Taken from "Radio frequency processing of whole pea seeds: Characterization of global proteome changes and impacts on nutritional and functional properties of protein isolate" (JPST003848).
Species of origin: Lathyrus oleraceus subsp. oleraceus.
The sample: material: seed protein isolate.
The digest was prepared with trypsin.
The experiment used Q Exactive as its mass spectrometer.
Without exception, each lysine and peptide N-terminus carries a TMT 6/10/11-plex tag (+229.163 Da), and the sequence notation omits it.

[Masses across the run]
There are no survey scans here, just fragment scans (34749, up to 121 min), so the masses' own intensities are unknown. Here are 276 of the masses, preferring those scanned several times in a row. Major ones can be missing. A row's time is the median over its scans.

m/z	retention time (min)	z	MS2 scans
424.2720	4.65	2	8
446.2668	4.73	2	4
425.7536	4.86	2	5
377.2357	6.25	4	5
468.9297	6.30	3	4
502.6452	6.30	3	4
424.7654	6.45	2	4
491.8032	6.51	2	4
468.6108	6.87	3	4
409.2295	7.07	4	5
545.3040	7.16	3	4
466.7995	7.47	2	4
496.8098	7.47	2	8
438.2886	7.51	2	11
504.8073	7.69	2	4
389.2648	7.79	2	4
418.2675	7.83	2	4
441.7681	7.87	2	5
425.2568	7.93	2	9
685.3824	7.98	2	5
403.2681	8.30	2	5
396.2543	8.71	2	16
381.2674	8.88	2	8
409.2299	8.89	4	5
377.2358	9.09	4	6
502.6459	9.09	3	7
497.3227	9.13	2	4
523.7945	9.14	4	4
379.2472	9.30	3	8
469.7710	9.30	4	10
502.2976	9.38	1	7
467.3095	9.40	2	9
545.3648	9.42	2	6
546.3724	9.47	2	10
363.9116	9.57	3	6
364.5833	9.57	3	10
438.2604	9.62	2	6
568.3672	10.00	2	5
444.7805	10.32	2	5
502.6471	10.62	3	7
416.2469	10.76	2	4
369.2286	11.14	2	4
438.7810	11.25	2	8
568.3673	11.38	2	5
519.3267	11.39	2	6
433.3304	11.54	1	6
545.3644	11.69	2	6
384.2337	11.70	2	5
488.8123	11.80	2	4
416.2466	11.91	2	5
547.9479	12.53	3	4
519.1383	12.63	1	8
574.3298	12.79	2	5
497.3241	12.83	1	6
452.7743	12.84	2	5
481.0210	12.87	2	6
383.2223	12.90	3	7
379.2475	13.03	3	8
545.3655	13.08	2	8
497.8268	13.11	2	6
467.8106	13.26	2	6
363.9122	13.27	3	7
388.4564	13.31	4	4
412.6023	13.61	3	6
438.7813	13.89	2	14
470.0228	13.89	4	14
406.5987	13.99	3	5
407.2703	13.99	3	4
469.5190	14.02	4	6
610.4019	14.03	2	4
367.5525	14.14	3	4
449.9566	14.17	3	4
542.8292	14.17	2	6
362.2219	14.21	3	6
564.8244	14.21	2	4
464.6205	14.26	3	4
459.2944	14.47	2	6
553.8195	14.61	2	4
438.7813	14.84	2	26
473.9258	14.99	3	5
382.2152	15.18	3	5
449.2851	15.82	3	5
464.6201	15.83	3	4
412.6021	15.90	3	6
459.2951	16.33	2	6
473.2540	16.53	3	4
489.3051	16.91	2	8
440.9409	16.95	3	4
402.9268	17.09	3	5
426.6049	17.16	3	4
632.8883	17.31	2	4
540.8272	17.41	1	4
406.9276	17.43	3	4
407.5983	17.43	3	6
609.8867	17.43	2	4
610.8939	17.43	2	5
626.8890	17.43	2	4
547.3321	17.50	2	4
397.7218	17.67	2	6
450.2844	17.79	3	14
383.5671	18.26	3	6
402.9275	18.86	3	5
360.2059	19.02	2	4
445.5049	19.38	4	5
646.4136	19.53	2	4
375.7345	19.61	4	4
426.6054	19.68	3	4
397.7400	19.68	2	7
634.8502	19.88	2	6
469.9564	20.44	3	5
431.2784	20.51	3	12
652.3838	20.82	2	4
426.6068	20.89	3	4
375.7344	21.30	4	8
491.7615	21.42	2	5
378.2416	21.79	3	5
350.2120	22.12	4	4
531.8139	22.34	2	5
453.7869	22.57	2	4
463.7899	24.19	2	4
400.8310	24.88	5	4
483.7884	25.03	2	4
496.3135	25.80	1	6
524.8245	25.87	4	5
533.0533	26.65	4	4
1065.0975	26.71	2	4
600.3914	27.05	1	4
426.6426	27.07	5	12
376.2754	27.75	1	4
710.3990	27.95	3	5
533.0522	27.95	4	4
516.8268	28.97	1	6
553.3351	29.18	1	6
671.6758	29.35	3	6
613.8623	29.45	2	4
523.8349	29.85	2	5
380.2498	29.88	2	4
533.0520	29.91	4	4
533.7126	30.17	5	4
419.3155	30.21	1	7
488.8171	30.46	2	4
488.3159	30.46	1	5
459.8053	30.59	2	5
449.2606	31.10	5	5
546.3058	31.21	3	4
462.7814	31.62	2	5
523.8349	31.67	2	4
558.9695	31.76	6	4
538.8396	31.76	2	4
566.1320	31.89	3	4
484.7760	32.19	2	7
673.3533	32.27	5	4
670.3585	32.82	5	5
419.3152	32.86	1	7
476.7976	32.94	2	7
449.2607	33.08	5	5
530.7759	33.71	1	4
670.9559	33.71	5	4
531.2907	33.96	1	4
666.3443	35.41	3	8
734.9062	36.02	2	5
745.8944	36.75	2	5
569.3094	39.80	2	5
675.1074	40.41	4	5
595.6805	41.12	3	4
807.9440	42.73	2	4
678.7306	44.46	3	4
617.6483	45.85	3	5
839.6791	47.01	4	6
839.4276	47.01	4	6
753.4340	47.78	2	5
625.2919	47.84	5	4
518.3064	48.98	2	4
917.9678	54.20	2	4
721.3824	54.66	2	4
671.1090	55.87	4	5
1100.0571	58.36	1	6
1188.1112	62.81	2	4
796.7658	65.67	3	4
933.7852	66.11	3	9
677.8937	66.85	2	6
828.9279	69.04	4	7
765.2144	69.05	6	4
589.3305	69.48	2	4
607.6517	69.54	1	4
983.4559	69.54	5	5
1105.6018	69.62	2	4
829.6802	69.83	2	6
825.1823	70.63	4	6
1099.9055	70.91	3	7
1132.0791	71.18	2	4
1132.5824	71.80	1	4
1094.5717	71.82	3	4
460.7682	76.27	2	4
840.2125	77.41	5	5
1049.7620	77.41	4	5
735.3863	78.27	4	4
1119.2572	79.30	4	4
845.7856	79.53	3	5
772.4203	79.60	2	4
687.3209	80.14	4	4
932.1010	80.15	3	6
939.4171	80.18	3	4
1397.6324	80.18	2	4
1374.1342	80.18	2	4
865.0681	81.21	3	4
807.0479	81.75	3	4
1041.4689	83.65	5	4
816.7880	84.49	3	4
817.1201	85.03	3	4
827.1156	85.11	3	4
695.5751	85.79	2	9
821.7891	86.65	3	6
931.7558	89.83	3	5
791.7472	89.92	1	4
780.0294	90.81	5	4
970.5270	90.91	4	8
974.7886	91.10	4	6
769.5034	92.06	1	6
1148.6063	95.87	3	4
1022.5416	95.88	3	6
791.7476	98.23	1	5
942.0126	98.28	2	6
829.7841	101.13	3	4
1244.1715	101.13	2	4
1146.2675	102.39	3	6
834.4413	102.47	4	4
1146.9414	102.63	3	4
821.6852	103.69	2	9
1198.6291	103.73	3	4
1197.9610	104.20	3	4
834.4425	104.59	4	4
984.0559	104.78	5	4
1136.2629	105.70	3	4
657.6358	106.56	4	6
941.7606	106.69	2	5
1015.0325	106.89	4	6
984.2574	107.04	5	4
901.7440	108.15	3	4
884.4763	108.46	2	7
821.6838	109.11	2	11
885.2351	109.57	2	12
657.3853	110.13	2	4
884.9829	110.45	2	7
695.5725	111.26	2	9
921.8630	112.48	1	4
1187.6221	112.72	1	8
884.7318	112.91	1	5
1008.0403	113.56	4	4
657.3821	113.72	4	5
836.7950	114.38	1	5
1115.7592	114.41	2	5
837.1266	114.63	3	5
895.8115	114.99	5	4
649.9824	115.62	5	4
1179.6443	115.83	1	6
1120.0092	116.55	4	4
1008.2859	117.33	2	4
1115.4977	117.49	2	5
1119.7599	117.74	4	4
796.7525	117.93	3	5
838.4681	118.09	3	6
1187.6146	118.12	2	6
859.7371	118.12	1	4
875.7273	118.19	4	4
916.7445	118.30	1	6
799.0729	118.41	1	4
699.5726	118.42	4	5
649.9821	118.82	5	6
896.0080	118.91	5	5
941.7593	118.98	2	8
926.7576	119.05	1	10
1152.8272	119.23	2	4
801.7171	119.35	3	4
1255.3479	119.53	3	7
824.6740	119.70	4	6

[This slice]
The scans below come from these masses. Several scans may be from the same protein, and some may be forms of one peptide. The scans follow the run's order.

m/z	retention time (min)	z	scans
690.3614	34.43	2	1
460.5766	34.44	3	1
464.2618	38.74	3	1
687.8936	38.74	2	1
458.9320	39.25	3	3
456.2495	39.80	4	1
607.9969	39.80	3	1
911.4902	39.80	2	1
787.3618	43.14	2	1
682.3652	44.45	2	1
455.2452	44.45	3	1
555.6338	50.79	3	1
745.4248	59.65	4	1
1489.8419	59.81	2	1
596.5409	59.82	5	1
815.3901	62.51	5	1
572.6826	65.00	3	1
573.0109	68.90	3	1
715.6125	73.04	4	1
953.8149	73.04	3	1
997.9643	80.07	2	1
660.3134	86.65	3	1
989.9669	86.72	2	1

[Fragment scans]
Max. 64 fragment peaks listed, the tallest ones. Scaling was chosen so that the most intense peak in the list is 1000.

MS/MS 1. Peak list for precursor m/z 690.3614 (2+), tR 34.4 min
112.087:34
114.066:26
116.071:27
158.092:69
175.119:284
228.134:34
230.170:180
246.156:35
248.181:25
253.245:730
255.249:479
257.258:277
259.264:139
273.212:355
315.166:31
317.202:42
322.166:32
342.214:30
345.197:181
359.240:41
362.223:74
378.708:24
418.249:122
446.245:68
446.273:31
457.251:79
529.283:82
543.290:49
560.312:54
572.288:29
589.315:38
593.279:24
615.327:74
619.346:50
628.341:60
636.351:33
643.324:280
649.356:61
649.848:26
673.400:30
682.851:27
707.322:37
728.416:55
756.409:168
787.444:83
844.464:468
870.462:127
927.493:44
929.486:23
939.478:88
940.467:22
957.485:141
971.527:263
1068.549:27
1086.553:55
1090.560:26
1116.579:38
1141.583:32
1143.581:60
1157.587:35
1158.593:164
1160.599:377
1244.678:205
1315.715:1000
Leading candidate: DTM(ox)NINSLAR - 90%
From: Seed linoleate 9S-lipoxygenase-3 (LOX1.3, P09918)
Assigned peaks: imm(R-NH3) (112.087), y1-NH3+ (158.092), y1+ (175.119), intact tag (230.170), y2+ (246.156), a1+ (317.202), y3-NH3+ (342.214), b1+ (345.197), y3+ (359.240), a2+ (418.249), b2+ (446.245), y4+ (446.273), b3-CH4SO+ (529.283), y5-NH3+ (543.290), y5+ (560.312), b3+ (593.279), b4-CH4SO+ (643.324), y6+ (673.400), b4+ (707.322), b5-CH4SO+ (756.409), y7+ (787.444), b7-CH4SO+ (957.485), y9-CH4SO+ (971.527)

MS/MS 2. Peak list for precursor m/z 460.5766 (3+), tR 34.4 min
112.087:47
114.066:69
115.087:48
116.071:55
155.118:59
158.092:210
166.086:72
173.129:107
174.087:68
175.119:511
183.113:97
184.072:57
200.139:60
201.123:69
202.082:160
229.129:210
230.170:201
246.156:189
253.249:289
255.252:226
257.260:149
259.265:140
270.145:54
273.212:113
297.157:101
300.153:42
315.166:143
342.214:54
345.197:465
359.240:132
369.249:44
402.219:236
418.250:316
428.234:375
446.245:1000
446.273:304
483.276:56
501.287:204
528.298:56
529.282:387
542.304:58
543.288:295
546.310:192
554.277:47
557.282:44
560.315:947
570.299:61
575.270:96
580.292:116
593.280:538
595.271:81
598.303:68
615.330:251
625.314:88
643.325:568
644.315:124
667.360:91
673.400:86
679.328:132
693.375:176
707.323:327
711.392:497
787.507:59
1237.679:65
Same neutral mass as scan 1, at another charge and at about the same time. Recurring here: that scan's b3+, b4+, y1+, y2+, y3+, y4+, y5+ and y6+.
Leading candidate: DTM(ox)NINSLAR - 99%
From: Seed linoleate 9S-lipoxygenase-3 (LOX1.3, P09918)
Assigned peaks: imm(R-NH3) (112.087), y1-NH3+ (158.092), internal SL-CO (173.129), internal NS-CO (174.087), y1+ (175.119), internal SL-H2O (183.113), internal NS-H2O (184.072), internal SL (201.123), internal NS (202.082), y2-NH3+ (229.129), intact tag (230.170), y2+ (246.156), internal INS-H2O (297.157), internal INS (315.166), y3-NH3+ (342.214), b1+ (345.197), y3+ (359.240), a2+ (418.250), b2-H2O+ (428.234), b2+ (446.245), y4+ (446.273), b3-CH4SO+ (529.282), y5-H2O+ (542.304), y5-NH3+ (543.288), y5+ (560.315), b3-H2O+ (575.270), b3+ (593.280), b4-CH4SO+ (643.325), y6+ (673.400), a4+ (679.328), b4+ (707.323)

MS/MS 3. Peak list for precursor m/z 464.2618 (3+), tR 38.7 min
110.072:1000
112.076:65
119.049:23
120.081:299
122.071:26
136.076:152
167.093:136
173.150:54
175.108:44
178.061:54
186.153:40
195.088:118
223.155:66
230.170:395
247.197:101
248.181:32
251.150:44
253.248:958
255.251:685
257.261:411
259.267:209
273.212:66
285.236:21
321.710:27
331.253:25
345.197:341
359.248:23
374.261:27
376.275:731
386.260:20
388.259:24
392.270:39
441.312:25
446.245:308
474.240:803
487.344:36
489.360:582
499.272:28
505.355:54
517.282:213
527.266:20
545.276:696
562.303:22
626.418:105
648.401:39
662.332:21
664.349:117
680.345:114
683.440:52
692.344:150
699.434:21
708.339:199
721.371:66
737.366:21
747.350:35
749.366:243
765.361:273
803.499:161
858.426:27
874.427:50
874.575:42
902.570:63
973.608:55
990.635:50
Leading candidate: DESFGHLK - 99%
From: a variant or close relative of Seed linoleate 9S-lipoxygenase-3 (LOX1.3, P09918)
Assigned peaks: imm(H) (110.072), imm(F) (120.081), internal GH-CO (167.093), internal GH (195.088), internal HL-CO (223.155), intact tag (230.170), internal HL (251.150), b1+ (345.197), y1-NH3+ (359.248), y1+ (376.275), a2+ (446.245), b2+ (474.240), y2+ (489.360), y3+ (626.418), a4+ (680.345), y4+ (683.440), b4+ (708.339), a5+ (737.366), b5-H2O+ (747.350), b5+ (765.361)

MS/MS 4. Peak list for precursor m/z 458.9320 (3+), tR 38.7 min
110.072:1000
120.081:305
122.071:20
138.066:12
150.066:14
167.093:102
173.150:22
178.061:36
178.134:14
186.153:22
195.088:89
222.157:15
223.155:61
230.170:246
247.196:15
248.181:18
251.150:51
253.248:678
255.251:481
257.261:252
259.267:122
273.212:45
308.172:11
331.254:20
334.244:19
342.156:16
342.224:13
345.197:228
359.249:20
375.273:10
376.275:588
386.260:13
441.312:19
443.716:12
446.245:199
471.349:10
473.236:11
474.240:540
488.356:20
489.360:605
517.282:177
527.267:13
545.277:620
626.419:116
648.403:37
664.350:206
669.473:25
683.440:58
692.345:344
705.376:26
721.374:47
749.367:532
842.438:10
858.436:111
Leading candidate: DEAFGHLK - 99%
From: Seed linoleate 9S-lipoxygenase-3 (LOX1.3, P09918)
Assigned peaks: imm(H) (110.072), imm(F) (120.081), internal GH-CO (167.093), internal GH (195.088), internal HL-CO (223.155), intact tag (230.170), internal HL (251.150), internal GHL (308.172), internal FGH (342.156), y4++ (342.224), b1+ (345.197), y1-NH3+ (359.249), y1+ (376.275), b6++ (443.716), a2+ (446.245), y2-H2O+ (471.349), b2+ (474.240), y2+ (489.360), a3+ (517.282), b3-H2O+ (527.267), b3+ (545.277), y3+ (626.419), a4+ (664.350), y4+ (683.440), b4+ (692.345), a5+ (721.374), b5+ (749.367)

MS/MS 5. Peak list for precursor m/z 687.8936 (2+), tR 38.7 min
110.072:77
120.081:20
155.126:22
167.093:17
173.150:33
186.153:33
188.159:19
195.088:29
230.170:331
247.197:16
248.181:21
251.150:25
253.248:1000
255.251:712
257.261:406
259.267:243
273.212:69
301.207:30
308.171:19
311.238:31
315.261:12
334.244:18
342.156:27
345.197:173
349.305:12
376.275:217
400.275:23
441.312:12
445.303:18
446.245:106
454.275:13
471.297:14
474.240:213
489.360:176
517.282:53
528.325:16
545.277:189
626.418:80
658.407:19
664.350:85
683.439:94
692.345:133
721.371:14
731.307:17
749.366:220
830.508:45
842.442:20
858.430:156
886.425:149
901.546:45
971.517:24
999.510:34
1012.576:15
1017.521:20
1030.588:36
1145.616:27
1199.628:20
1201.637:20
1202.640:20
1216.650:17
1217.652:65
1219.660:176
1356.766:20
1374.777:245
Same neutral mass as scan 4, in a different charge state and at about the same time. Recurring here: that scan's b2+, b3+, b4+, b5+, y1+, y2+, y3+ and y4+.
Leading candidate: DEAFGHLK - 99%
From: Seed linoleate 9S-lipoxygenase-3 (LOX1.3, P09918)
Assigned peaks: imm(H) (110.072), imm(F) (120.081), intact tag (230.170), internal GHL (308.171), internal FGH (342.156), b1+ (345.197), y1+ (376.275), a2+ (446.245), b2+ (474.240), y2+ (489.360), a3+ (517.282), b3+ (545.277), y3+ (626.418), a4+ (664.350), y4+ (683.439), b4+ (692.345), a5+ (721.371), b5+ (749.366), y5+ (830.508), a6+ (858.430), b6+ (886.425), y6+ (901.546), a7+ (971.517), b7+ (999.510), y7-H2O+ (1012.576), y7+ (1030.588), precursor+ (1374.777)

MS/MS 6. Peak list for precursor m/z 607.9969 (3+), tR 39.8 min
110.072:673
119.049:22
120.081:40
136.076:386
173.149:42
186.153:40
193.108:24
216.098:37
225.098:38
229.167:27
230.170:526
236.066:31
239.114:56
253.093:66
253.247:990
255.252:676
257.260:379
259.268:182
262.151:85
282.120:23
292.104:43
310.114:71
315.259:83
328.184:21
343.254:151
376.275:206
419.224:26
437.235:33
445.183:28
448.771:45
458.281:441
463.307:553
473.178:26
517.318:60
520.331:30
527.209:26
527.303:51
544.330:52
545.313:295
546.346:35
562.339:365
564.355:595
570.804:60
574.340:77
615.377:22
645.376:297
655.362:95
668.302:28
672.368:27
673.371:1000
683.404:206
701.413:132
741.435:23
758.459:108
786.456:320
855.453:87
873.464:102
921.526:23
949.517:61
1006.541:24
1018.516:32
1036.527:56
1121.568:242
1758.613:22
Leading candidate: LDSQIYGDHTSK - 99%
From: Seed linoleate 9S-lipoxygenase-3 (LOX1.3, P09918)
Assigned peaks: imm(H) (110.072), imm(Y) (136.076), internal SQ (216.098), internal DH-CO (225.098), intact tag (230.170), internal HT (239.114), internal DH (253.093), internal GDH (310.114), a1+ (315.259), b1+ (343.254), y1+ (376.275), y6++ (437.235), b2+ (458.281), y2+ (463.307), internal YGDH (473.178), a3+ (517.318), b3-H2O+ (527.303), b3+ (545.313), y3-H2O+ (546.346), y3+ (564.355), a4+ (645.376), b4-H2O+ (655.362), b4+ (673.371), y4-H2O+ (683.404), y4+ (701.413), a5+ (758.459), b5+ (786.456), y6-H2O+ (855.453), y6+ (873.464), a6+ (921.526), b6+ (949.517), b7+ (1006.541), y7-H2O+ (1018.516), y7+ (1036.527), b8+ (1121.568)

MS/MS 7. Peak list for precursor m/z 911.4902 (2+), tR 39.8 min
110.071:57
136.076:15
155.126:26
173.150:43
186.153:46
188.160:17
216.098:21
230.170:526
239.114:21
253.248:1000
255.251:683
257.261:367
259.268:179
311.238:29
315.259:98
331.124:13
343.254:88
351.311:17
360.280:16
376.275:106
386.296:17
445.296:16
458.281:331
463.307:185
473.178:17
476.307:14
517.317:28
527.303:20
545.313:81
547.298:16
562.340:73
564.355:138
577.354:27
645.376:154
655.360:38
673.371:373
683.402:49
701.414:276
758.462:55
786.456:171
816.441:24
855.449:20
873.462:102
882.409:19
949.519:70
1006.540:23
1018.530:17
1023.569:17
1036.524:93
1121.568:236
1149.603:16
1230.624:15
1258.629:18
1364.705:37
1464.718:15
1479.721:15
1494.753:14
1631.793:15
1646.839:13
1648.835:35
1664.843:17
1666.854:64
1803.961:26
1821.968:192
Same neutral mass as scan 6, at another charge and at about the same time. Shared peaks include that scan's b7+, b8+, y1+, y2+, y3+, y4+, y6+ and y7+.
Leading candidate: LDSQIYGDHTSK - 99%
From: Seed linoleate 9S-lipoxygenase-3 (LOX1.3, P09918)
Assigned peaks: imm(H) (110.071), imm(Y) (136.076), internal SQ (216.098), intact tag (230.170), internal HT (239.114), a1+ (315.259), internal DSQ (331.124), b1+ (343.254), y1+ (376.275), y2-H2O+ (445.296), b2+ (458.281), y2+ (463.307), internal YGDH (473.178), a3+ (517.317), b3-H2O+ (527.303), b3+ (545.313), y3+ (564.355), a4+ (645.376), b4-H2O+ (655.360), b4+ (673.371), y4-H2O+ (683.402), y4+ (701.414), a5+ (758.462), b5+ (786.456), y5+ (816.441), y6-H2O+ (855.449), y6+ (873.462), b6+ (949.519), b7+ (1006.540), y7+ (1036.524), b8+ (1121.568), y8+ (1149.603), a9+ (1230.624), b9+ (1258.629), y10+ (1364.705), y11+ (1479.721), precursor+ (1821.968)

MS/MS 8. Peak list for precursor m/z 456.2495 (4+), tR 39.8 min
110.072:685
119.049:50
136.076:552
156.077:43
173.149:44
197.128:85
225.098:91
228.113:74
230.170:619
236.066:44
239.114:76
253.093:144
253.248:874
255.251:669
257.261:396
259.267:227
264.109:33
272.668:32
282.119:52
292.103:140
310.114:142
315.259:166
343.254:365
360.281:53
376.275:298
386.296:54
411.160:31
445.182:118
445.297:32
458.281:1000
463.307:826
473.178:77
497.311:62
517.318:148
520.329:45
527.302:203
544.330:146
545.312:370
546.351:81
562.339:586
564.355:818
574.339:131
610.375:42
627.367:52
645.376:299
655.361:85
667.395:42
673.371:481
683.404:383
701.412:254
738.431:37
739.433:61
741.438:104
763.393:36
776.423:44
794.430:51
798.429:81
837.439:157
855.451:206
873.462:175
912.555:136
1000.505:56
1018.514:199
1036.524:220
Same neutral mass as scan 6, in a different charge state and at about the same time. Recurring here: scan 6's b3+, b4+, y1+, y2+, y3+, y4+, y6+ and y7+.
Leading candidate: LDSQIYGDHTSK - 99%
From: Seed linoleate 9S-lipoxygenase-3 (LOX1.3, P09918)
Assigned peaks: imm(H) (110.072), imm(Y) (136.076), internal DH-CO (225.098), intact tag (230.170), internal HT (239.114), internal DH (253.093), internal GDH (310.114), a1+ (315.259), b1+ (343.254), y1+ (376.275), internal GDHT (411.160), y2-H2O+ (445.297), b2+ (458.281), y2+ (463.307), internal YGDH (473.178), a3+ (517.318), b3-H2O+ (527.302), b3+ (545.312), y3+ (564.355), a4+ (645.376), b4-H2O+ (655.361), b4+ (673.371), y4-H2O+ (683.404), y4+ (701.412), y5-H2O+ (798.429), y6-H2O+ (855.451), y6+ (873.462), y7-H2O+ (1018.514), y7+ (1036.524)

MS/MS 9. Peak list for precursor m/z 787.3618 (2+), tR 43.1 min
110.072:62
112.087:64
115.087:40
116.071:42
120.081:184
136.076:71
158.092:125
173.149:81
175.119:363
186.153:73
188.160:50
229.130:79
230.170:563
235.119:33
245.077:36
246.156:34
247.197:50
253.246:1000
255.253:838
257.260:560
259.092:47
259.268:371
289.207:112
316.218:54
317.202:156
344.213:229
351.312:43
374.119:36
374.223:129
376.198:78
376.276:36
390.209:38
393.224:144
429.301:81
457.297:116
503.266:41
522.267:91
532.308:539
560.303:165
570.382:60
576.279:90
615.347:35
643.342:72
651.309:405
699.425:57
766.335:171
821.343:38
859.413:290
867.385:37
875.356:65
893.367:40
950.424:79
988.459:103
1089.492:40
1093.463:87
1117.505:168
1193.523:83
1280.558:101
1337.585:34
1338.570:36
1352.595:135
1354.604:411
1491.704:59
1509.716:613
Leading candidate: SGWM(ox)TDEEFAR - 99%
From: Seed linoleate 9S-lipoxygenase-3 (LOX1.3, P09918)
Assigned peaks: imm(R-NH3) (112.087), imm(F) (120.081), y1-NH3+ (158.092), y1+ (175.119), y2-NH3+ (229.130), intact tag (230.170), y2+ (246.156), a1+ (289.207), b1+ (317.202), internal DEE (374.119), b2+ (374.223), y3-NH3+ (376.198), y3+ (393.224), y4+ (522.267), a3+ (532.308), b3+ (560.303), b4-CH4SO+ (643.342), y5+ (651.309), y6+ (766.335), b6-CH4SO+ (859.413), y7+ (867.385), y8-CH4SO+ (950.424), b7-CH4SO+ (988.459), b8-CH4SO+ (1117.505), y10-CH4SO+ (1193.523)

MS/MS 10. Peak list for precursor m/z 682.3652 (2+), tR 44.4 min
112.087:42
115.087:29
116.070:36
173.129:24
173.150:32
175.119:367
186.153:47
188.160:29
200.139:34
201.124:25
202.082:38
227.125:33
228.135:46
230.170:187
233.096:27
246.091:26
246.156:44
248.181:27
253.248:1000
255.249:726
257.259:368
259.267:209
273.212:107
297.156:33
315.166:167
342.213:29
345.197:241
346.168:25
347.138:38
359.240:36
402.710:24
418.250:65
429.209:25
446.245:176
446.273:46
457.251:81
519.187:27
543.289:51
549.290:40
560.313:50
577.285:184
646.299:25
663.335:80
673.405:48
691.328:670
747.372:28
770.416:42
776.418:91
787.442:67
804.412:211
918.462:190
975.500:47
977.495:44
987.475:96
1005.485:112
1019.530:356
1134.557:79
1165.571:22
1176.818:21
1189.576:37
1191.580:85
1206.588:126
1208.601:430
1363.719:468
Against scan 2, this peptide measures about 15.99 Da lighter. Recurring here: that scan's b1+, b2+, y1+, y2+, y3+, y4+, y5+ and y6+. Moved by the same mass: scan 2's b3+ to 577.285, b4+ to 691.328.
Leading candidate: DTMNINSLAR - 99%
From: Seed linoleate 9S-lipoxygenase-3 (LOX1.3, P09918)
Assigned peaks: imm(R-NH3) (112.087), y1+ (175.119), intact tag (230.170), y2+ (246.156), internal INS-H2O (297.156), internal INS (315.166), y3-NH3+ (342.213), b1+ (345.197), internal TMN (347.138), y3+ (359.240), a2+ (418.250), internal NINS (429.209), b2+ (446.245), y4+ (446.273), y5-NH3+ (543.289), a3+ (549.290), y5+ (560.313), b3+ (577.285), a4+ (663.335), y6+ (673.405), b4+ (691.328), y7-NH3+ (770.416), a5+ (776.418), y7+ (787.442), b5+ (804.412), b6+ (918.462), a7+ (977.495), b7-H2O+ (987.475), b7+ (1005.485), y9+ (1019.530), precursor+ (1363.719)

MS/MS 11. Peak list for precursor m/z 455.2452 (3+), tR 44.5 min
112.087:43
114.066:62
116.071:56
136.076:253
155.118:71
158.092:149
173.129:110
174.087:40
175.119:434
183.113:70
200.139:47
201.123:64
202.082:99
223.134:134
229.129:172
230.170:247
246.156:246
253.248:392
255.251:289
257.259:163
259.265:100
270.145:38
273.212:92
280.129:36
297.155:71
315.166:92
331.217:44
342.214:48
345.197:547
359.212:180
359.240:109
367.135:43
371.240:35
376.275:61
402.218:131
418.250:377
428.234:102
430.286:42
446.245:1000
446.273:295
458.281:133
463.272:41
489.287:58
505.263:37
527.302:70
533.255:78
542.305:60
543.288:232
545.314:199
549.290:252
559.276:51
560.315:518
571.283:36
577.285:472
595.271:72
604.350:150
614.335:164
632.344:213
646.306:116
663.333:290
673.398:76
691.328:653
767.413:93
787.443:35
Same neutral mass as scan 10, in a different charge state and at about the same time. The peaks in common include that scan's b4+, y1+, y2+, y3+, y4+, y5+, y6+ and y7+.
Leading candidate: DTMNINSLAR - 99%
From: Seed linoleate 9S-lipoxygenase-3 (LOX1.3, P09918)
Assigned peaks: imm(R-NH3) (112.087), y1-NH3+ (158.092), internal SL-CO (173.129), internal NS-CO (174.087), y1+ (175.119), internal SL-H2O (183.113), internal SL (201.123), internal NS (202.082), y2-NH3+ (229.129), intact tag (230.170), y2+ (246.156), internal INS-H2O (297.155), internal INS (315.166), y3-NH3+ (342.214), b1+ (345.197), y3+ (359.240), a2+ (418.250), b2-H2O+ (428.234), b2+ (446.245), y4+ (446.273), y5-H2O+ (542.305), y5-NH3+ (543.288), a3+ (549.290), b3-H2O+ (559.276), y5+ (560.315), b3+ (577.285), a4+ (663.333), y6+ (673.398), b4+ (691.328), y7+ (787.443)

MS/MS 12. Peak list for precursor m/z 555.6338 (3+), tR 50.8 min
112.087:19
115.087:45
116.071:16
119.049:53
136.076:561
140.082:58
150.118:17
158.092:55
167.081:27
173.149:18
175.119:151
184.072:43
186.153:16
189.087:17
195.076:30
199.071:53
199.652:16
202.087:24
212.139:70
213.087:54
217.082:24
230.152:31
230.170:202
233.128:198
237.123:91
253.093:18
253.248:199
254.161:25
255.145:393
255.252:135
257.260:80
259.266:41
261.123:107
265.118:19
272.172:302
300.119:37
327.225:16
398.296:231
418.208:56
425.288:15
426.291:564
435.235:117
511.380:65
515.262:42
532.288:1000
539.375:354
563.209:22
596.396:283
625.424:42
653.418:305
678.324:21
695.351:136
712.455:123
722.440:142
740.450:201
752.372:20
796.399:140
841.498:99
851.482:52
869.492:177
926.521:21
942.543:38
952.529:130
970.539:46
Leading candidate: PVLGGSETYPYPR - 99%
From: Seed linoleate 9S-lipoxygenase-3 (LOX1.3, P09918)
Assigned peaks: imm(R-NH3) (112.087), imm(Y) (136.076), y1-NH3+ (158.092), y1+ (175.119), internal SE-CO (189.087), internal SE-H2O (199.071), internal SE (217.082), intact tag (230.170), internal YP-CO (233.128), internal TY-CO (237.123), y2-H2O+ (254.161), y2-NH3+ (255.145), internal YP (261.123), internal TY (265.118), y2+ (272.172), b1+ (327.225), a2+ (398.296), y3-NH3+ (418.208), b2+ (426.291), y3+ (435.235), a3+ (511.380), y4-NH3+ (515.262), y4+ (532.288), b3+ (539.375), b4+ (596.396), a5+ (625.424), b5+ (653.418), y5-NH3+ (678.324), y5+ (695.351), a6+ (712.455), b6-H2O+ (722.440), b6+ (740.450), y6+ (796.399), a7+ (841.498), b7-H2O+ (851.482), b7+ (869.492), a8+ (942.543), b8-H2O+ (952.529), b8+ (970.539)

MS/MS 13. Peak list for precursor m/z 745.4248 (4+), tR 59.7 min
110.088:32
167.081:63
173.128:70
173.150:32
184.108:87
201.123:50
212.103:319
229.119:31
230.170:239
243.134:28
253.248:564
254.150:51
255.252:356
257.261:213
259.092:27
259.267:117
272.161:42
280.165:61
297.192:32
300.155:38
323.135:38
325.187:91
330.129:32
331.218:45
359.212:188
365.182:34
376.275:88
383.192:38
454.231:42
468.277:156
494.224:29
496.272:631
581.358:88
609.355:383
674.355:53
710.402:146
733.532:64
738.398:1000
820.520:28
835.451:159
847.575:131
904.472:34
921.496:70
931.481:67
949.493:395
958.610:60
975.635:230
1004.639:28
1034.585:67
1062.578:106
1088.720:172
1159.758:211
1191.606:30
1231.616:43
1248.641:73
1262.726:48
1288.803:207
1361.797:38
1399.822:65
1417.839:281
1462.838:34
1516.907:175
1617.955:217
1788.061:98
Leading candidate: EHLEPNLEGLTVEEAIQNKK - 99%
From: Seed linoleate 9S-lipoxygenase-3 (LOX1.3, P09918)
Assigned peaks: internal TV-CO (173.128), internal PN-CO (184.108), internal TV (201.123), internal PN (212.103), internal VE (229.119), intact tag (230.170), internal LE (243.134), internal GLT-H2O (254.150), internal EE (259.092), internal GLT (272.161), internal LEG (300.155), internal PNL (325.187), internal EEA (330.129), a1+ (331.218), b1+ (359.212), y1+ (376.275), internal LEPN (454.231), a2+ (468.277), b2+ (496.272), a3+ (581.358), b3+ (609.355), a4+ (710.402), y2+ (733.532), b4+ (738.398), b5+ (835.451), y3+ (847.575), a6+ (921.496), b6-H2O+ (931.481), b6+ (949.493), y4-NH3+ (958.610), y4+ (975.635), a7+ (1034.585), b7+ (1062.578), y5+ (1088.720), y6+ (1159.758), b9-NH3+ (1231.616), b9+ (1248.641), y7+ (1288.803), y8-H2O+ (1399.822), y8+ (1417.839), y9+ (1516.907), y10+ (1617.955), y12+ (1788.061)

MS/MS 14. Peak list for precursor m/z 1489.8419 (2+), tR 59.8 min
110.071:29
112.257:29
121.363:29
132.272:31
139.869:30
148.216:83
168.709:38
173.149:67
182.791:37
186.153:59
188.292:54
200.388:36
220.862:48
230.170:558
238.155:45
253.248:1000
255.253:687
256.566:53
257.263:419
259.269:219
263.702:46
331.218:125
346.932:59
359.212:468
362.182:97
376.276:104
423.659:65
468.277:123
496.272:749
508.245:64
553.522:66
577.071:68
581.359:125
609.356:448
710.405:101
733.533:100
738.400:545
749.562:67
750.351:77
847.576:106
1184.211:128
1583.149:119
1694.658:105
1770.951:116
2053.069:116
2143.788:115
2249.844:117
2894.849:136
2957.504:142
Same neutral mass as scan 13, in a different charge state and at about the same time. Recurring here: that scan's b1+, b2+, b3+, b4+, y1+, y2+ and y3+.
Leading candidate: EHLEPNLEGLTVEEAIQNKK - 90%
From: Seed linoleate 9S-lipoxygenase-3 (LOX1.3, P09918)
Assigned peaks: imm(H) (110.071), intact tag (230.170), a1+ (331.218), b1+ (359.212), y1+ (376.276), a2+ (468.277), b2+ (496.272), a3+ (581.359), b3+ (609.356), a4+ (710.405), y2+ (733.533), b4+ (738.400), y3+ (847.576)

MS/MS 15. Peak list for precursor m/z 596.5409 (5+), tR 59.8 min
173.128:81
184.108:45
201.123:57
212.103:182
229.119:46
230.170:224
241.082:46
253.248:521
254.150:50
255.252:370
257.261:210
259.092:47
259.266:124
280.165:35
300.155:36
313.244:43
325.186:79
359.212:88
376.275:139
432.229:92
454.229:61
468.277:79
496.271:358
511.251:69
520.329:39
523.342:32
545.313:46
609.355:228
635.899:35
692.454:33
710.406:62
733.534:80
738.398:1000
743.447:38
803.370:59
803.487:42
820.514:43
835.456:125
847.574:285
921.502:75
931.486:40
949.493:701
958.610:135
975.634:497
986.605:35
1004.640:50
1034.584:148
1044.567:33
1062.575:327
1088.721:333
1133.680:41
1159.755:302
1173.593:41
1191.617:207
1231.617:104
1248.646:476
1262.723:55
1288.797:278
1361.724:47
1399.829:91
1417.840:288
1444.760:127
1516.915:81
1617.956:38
The same neutral mass as scan 14, at another charge and at about the same time. Shared peaks include scan 14's b1+, b2+, b3+, b4+, y1+, y2+ and y3+.
Leading candidate: EHLEPNLEGLTVEEAIQNKK - 99%
From: Seed linoleate 9S-lipoxygenase-3 (LOX1.3, P09918)
Assigned peaks: internal TV-CO (173.128), internal PN-CO (184.108), internal TV (201.123), internal PN (212.103), internal VE (229.119), intact tag (230.170), internal EE-H2O (241.082), internal EE (259.092), internal LEG (300.155), internal PNL (325.186), b1+ (359.212), y1+ (376.275), internal LEPN (454.229), a2+ (468.277), b2+ (496.271), internal PNLEG (511.251), b3+ (609.355), y7-H2O++ (635.899), a4+ (710.406), y2+ (733.534), b4+ (738.398), b5+ (835.456), y3+ (847.574), a6+ (921.502), b6-H2O+ (931.486), b6+ (949.493), y4-NH3+ (958.610), y4+ (975.634), a7+ (1034.584), b7-H2O+ (1044.567), b7+ (1062.575), y5+ (1088.721), y6+ (1159.755), b8+ (1191.617), b9-NH3+ (1231.617), b9+ (1248.646), y7+ (1288.797), b10+ (1361.724), y8-H2O+ (1399.829), y8+ (1417.840), b11-H2O+ (1444.760), y9+ (1516.915), y10+ (1617.956)

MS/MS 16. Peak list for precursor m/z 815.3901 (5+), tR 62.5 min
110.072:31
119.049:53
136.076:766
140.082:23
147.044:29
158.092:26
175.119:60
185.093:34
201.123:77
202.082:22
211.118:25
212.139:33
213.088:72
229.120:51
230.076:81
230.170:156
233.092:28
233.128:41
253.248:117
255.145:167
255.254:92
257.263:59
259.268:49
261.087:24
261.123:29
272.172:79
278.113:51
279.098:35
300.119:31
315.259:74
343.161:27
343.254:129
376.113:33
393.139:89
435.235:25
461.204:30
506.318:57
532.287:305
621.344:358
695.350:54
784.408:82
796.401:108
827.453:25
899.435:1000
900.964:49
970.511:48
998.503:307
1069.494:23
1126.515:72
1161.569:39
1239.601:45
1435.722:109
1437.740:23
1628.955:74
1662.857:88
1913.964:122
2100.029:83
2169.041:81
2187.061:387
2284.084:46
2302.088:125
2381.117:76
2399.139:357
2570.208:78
Compared with scan 12, this peptide measures about 2408.03 Da heavier. Recurring here: scan 12's y1+, y2+, y3+, y4+, y5+ and y6+.
Leading candidate: IYDYDVYNDLGNPDSGENHARPVLGGSETYPYPR - 99%
From: Seed linoleate 9S-lipoxygenase-3 (LOX1.3, P09918)
Assigned peaks: imm(H) (110.072), imm(Y) (136.076), y1-NH3+ (158.092), y1+ (175.119), internal PD-CO (185.093), internal DL-CO (201.123), internal GGS (202.082), internal PD (213.088), internal DL (229.120), internal ND (230.076), intact tag (230.170), internal YP-CO (233.128), y2-NH3+ (255.145), internal YP (261.123), y2+ (272.172), internal YN (278.113), internal YD (279.098), internal PDS (300.119), a1+ (315.259), internal NDL (343.161), b1+ (343.254), internal YND (393.139), y3+ (435.235), b2+ (506.318), y4+ (532.287), b3+ (621.344), y5+ (695.350), b4+ (784.408), y6+ (796.401), b5+ (899.435), a6+ (970.511), b6+ (998.503), y9+ (1069.494), y10+ (1126.515), b7+ (1161.569), y11+ (1239.601), y13+ (1435.722), y15+ (1662.857), y17+ (1913.964), y19+ (2100.029), y20-H2O+ (2169.041), y20+ (2187.061), y21-H2O+ (2284.084), y21+ (2302.088), y22-H2O+ (2381.117), y22+ (2399.139), y24+ (2570.208)

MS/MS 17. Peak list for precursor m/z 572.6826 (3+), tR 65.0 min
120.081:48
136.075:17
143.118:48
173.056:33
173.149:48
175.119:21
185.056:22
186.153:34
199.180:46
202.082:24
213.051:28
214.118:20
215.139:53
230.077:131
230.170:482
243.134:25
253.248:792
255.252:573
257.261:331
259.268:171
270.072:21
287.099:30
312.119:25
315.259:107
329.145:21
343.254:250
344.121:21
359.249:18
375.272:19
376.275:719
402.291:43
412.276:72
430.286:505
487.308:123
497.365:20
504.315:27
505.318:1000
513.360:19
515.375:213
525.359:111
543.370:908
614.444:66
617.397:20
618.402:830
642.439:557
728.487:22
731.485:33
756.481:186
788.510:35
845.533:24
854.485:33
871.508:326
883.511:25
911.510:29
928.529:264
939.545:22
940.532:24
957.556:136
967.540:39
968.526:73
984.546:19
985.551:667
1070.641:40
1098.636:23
Leading candidate: LSLVNDGGIIEK - 99%
From: Seed linoleate 9S-lipoxygenase-3 (LOX1.3, P09918)
Assigned peaks: internal DG (173.056), internal ND-CO (202.082), internal VN (214.118), internal IE-CO (215.139), internal ND (230.077), intact tag (230.170), internal IE (243.134), internal NDG (287.099), a1+ (315.259), internal VND (329.145), b1+ (343.254), internal NDGG (344.121), y1-NH3+ (359.249), y1+ (376.275), a2+ (402.291), b2-H2O+ (412.276), b2+ (430.286), y2-H2O+ (487.308), y2+ (505.318), a3+ (515.375), b3-H2O+ (525.359), b3+ (543.370), a4+ (614.444), y3+ (618.402), b4+ (642.439), a5+ (728.487), y4+ (731.485), b5+ (756.481), y5+ (788.510), y6+ (845.533), b6-NH3+ (854.485), b6+ (871.508), b7-NH3+ (911.510), b7+ (928.529), a8+ (957.556), b8-H2O+ (967.540), b8-NH3+ (968.526), b8+ (985.551), a9+ (1070.641), b9+ (1098.636)

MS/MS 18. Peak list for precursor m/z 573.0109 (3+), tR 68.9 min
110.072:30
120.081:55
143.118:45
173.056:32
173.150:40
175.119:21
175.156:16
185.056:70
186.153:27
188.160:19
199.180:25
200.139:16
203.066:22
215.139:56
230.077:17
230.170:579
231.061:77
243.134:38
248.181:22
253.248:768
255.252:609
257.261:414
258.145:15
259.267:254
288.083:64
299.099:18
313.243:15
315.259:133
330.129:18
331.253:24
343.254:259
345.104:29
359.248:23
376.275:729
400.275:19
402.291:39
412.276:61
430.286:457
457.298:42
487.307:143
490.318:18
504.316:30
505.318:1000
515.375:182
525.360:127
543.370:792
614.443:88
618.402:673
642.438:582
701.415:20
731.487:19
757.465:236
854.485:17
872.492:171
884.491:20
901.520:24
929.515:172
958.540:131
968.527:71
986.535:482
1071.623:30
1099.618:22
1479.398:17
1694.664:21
Relative to scan 17, this peptide measures about 0.98 Da heavier. Recurring here: scan 17's b1+, b2+, b3+, b4+, y1+, y2+, y3+ and y4+. Moved by the same mass: that scan's b5+ to 757.465, b6+ to 872.492, b7+ to 929.515, b8+ to 986.535, b9+ to 1099.618.
Leading candidate: LSLVN(deam)DGGIIEK - 99%
From: Seed linoleate 9S-lipoxygenase-3 (LOX1.3, P09918)
Assigned peaks: internal DG (173.056), internal N(deam)D-CO (203.066), internal IE-CO (215.139), internal DGG (230.077), intact tag (230.170), internal N(deam)D (231.061), internal IE (243.134), internal N(deam)DG (288.083), a1+ (315.259), internal VN(deam)D (330.129), b1+ (343.254), internal N(deam)DGG (345.104), y1-NH3+ (359.248), y1+ (376.275), a2+ (402.291), b2-H2O+ (412.276), b2+ (430.286), y2-H2O+ (487.307), y2+ (505.318), a3+ (515.375), b3-H2O+ (525.360), b3+ (543.370), a4+ (614.443), y3+ (618.402), b4+ (642.438), y4+ (731.487), b5+ (757.465), b6-H2O+ (854.485), b6+ (872.492), a7+ (901.520), b7+ (929.515), a8+ (958.540), b8-H2O+ (968.527), b8+ (986.535), a9+ (1071.623), b9+ (1099.618)

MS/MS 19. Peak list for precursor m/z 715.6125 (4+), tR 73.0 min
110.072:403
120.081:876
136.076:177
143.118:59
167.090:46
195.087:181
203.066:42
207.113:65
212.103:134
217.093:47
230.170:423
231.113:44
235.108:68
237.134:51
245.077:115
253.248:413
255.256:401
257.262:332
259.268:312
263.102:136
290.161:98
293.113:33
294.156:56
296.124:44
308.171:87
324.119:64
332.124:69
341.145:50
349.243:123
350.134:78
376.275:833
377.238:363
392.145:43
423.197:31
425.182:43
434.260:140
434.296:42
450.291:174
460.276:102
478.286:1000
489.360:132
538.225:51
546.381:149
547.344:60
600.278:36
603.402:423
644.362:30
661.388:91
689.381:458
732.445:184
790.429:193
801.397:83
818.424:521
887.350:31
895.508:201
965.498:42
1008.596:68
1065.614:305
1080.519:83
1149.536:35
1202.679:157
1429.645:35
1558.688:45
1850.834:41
Leading candidate: FTPNEFDSFDEVHGLYEGGIK - 99%
From: Seed linoleate 9S-lipoxygenase-3 (LOX1.3, P09918)
Assigned peaks: imm(H) (110.072), imm(F) (120.081), imm(Y) (136.076), internal HG (195.087), internal DS (203.066), internal SF-CO (207.113), internal PN (212.103), intact tag (230.170), internal SF (235.108), internal VH (237.134), internal DE (245.077), internal FD (263.102), internal YE (293.113), internal VHG (294.156), internal HGL (308.171), internal FDS-H2O (332.124), internal PNE (341.145), a1+ (349.243), internal FDS (350.134), y1+ (376.275), b1+ (377.238), internal EFD (392.145), internal EVHG (423.197), a2+ (450.291), b2-H2O+ (460.276), b2+ (478.286), y2+ (489.360), y3+ (546.381), a3+ (547.344), y4+ (603.402), a4+ (661.388), b4+ (689.381), y5+ (732.445), a5+ (790.429), b5-NH3+ (801.397), b5+ (818.424), y6+ (895.508), b6+ (965.498), y7+ (1008.596), y8+ (1065.614), b7+ (1080.519), b8-H2O+ (1149.536), y9+ (1202.679), b10+ (1429.645), b11+ (1558.688)

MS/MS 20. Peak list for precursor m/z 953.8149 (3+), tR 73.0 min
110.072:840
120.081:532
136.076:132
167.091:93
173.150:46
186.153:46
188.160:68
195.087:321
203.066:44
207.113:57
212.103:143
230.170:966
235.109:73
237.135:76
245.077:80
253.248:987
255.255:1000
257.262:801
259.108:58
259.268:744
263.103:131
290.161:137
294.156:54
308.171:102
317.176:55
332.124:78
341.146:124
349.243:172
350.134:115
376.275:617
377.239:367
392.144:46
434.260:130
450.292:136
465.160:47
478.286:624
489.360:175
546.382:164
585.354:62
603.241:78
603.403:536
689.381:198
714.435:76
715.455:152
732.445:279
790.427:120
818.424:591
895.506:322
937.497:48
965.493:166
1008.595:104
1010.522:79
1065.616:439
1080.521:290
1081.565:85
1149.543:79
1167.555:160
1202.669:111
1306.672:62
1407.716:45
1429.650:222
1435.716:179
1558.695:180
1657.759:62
Same neutral mass as scan 19, at another charge and at about the same time. Recurring here: that scan's y2+, y3+, y4+, y5+, y6+, y7+, y8+ and y9+.
Leading candidate: FTPNEFDSFDEVHGLYEGGIK - 99%
From: Seed linoleate 9S-lipoxygenase-3 (LOX1.3, P09918)
Assigned peaks: imm(H) (110.072), imm(F) (120.081), imm(Y) (136.076), internal HG (195.087), internal DS (203.066), internal SF-CO (207.113), internal PN (212.103), intact tag (230.170), internal SF (235.109), internal VH (237.135), internal DE (245.077), internal FD (263.103), internal VHG (294.156), internal HGL (308.171), internal FDS-H2O (332.124), internal PNE (341.146), a1+ (349.243), internal FDS (350.134), y1+ (376.275), b1+ (377.239), internal EFD (392.144), a2+ (450.292), internal DSFD (465.160), b2+ (478.286), y2+ (489.360), y3+ (546.382), internal PNEFD (603.241), y4+ (603.403), b4+ (689.381), y5-H2O+ (714.435), y5+ (732.445), a5+ (790.427), b5+ (818.424), y6+ (895.506), a6+ (937.497), b6+ (965.493), y7+ (1008.595), y8+ (1065.616), b7+ (1080.521), b8-H2O+ (1149.543), b8+ (1167.555), y9+ (1202.669), b10+ (1429.650), b11+ (1558.695), b12+ (1657.759)

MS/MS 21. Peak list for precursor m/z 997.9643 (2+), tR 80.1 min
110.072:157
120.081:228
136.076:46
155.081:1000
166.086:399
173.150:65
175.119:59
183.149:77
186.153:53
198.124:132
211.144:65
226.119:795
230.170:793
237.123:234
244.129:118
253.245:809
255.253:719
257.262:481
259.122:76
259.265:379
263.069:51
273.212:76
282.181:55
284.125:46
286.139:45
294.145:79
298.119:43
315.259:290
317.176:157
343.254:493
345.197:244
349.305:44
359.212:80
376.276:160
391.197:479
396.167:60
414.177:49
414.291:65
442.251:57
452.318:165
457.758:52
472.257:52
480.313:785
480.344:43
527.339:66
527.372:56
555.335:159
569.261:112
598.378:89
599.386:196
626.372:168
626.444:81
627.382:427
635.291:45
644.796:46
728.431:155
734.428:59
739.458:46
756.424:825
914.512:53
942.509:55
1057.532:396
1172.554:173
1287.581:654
Leading candidate: IHFEWDDDM(ox)GIPGAF - 98%
From: Seed linoleate 9S-lipoxygenase-3 (LOX1.3, P09918)
Assigned peaks: imm(H) (110.072), imm(F) (120.081), internal PG (155.081), y1+ (166.086), internal IP-CO (183.149), internal IP (211.144), internal PGA (226.119), intact tag (230.170), y2+ (237.123), internal DM(ox) (263.069), y3+ (294.145), a1+ (315.259), b1+ (343.254), y4+ (391.197), internal HFE-H2O (396.167), internal HFE (414.177), a2+ (452.318), b2+ (480.313), a3+ (599.386), b3+ (627.382), b8-H2O++ (635.291), a4+ (728.431), b4+ (756.424), a5+ (914.512), b5+ (942.509), b6+ (1057.532), b7+ (1172.554), b8+ (1287.581)

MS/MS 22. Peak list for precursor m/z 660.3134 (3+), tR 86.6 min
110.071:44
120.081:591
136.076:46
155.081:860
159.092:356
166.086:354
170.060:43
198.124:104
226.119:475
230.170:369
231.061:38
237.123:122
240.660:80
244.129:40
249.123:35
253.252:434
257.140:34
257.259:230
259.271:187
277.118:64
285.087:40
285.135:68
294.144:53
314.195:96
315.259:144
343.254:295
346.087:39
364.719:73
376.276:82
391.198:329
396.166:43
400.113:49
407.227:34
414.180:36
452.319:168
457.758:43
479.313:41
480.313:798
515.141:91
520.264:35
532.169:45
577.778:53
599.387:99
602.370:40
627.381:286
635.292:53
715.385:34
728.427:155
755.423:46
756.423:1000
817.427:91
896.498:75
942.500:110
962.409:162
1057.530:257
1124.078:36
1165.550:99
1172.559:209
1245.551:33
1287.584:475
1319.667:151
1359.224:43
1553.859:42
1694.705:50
Relative to scan 21, the neutral mass is about 16.00 Da lighter. Shared peaks include scan 21's b5+, b6+, b7+, b8+, y1+, y2+, y3+ and y4+.
Leading candidate: IHFEWDDDMGIPGAF - 99%
From: Seed linoleate 9S-lipoxygenase-3 (LOX1.3, P09918)
Assigned peaks: imm(H) (110.071), imm(F) (120.081), internal PG (155.081), imm(W) (159.092), y1+ (166.086), internal PGA (226.119), intact tag (230.170), internal DD (231.061), y2+ (237.123), b2++ (240.660), internal FE-CO (249.123), internal HF-CO (257.140), internal FE (277.118), internal HF (285.135), y3+ (294.144), b3++ (314.195), a1+ (315.259), b1+ (343.254), internal DDD (346.087), y4+ (391.198), internal HFE-H2O (396.166), internal HFE (414.180), a2+ (452.319), b2+ (480.313), b6-H2O++ (520.264), internal WDDD (532.169), b7-H2O++ (577.778), a3+ (599.387), b3+ (627.381), b8-H2O++ (635.292), a4+ (728.427), b4+ (756.423), b5+ (942.500), b6+ (1057.530), b7+ (1172.559), b8+ (1287.584)

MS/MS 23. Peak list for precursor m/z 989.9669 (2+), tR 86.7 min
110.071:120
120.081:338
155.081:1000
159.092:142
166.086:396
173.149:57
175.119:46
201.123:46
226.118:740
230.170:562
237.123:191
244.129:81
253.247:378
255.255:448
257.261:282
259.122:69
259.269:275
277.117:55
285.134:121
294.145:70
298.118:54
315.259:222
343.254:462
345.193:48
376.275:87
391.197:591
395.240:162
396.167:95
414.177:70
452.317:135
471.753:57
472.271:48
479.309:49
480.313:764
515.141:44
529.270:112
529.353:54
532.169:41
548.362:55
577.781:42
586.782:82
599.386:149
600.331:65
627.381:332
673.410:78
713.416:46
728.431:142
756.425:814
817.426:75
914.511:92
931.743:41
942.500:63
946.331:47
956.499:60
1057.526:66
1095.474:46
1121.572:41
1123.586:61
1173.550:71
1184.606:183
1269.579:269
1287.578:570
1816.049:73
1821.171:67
Same neutral mass as scan 22, in a different charge state and at about the same time. Shared peaks include that scan's b4+, b5+, b6+, b8+, y1+, y2+, y3+ and y4+.
Leading candidate: IHFEWDDDMGIPGAF - 99%
From: Seed linoleate 9S-lipoxygenase-3 (LOX1.3, P09918)
Assigned peaks: imm(H) (110.071), imm(F) (120.081), internal PG (155.081), imm(W) (159.092), y1+ (166.086), internal PGA (226.118), intact tag (230.170), y2+ (237.123), internal FE (277.117), internal HF (285.134), y3+ (294.145), a1+ (315.259), b1+ (343.254), y4+ (391.197), internal HFE-H2O (396.167), internal HFE (414.177), a2+ (452.317), b2+ (480.313), internal WDDD (532.169), b7-H2O++ (577.781), b7++ (586.782), a3+ (599.386), b3+ (627.381), a4+ (728.431), b4+ (756.425), a5+ (914.511), b5+ (942.500), b6+ (1057.526), b8-H2O+ (1269.579), b8+ (1287.578)

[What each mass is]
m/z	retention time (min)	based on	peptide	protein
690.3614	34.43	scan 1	DTM(ox)NINSLAR	LOX1.3
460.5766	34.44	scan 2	DTM(ox)NINSLAR	LOX1.3
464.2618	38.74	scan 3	DESFGHLK	a variant or close relative of LOX1.3
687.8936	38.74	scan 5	DEAFGHLK	LOX1.3
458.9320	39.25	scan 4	DEAFGHLK	LOX1.3
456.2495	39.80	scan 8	LDSQIYGDHTSK	LOX1.3
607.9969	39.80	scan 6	LDSQIYGDHTSK	LOX1.3
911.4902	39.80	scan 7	LDSQIYGDHTSK	LOX1.3
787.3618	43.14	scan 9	SGWM(ox)TDEEFAR	LOX1.3
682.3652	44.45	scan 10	DTMNINSLAR	LOX1.3
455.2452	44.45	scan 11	DTMNINSLAR	LOX1.3
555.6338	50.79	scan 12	PVLGGSETYPYPR	LOX1.3
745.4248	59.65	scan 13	EHLEPNLEGLTVEEAIQNKK	LOX1.3
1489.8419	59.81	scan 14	EHLEPNLEGLTVEEAIQNKK	LOX1.3
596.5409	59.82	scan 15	EHLEPNLEGLTVEEAIQNKK	LOX1.3
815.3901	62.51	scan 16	IYDYDVYNDLGNPDSGENHARPVLGGSETYPYPR	LOX1.3
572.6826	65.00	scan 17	LSLVNDGGIIEK	LOX1.3
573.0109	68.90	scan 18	LSLVN(deam)DGGIIEK	LOX1.3
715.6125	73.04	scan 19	FTPNEFDSFDEVHGLYEGGIK	LOX1.3
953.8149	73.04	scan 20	FTPNEFDSFDEVHGLYEGGIK	LOX1.3
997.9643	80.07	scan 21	IHFEWDDDM(ox)GIPGAF	LOX1.3
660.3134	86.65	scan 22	IHFEWDDDMGIPGAF	LOX1.3
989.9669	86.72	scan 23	IHFEWDDDMGIPGAF	LOX1.3

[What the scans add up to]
- Scans 1, 2, 3, 4, 5, 6, 7, 8, 9, 10, 11, 12, 13, 14, 15, 16, 17, 18, 19, 20, 21, 22 and 23: 11 peptides of Seed linoleate 9S-lipoxygenase-3 (LOX1.3, P09918) or of its close relatives.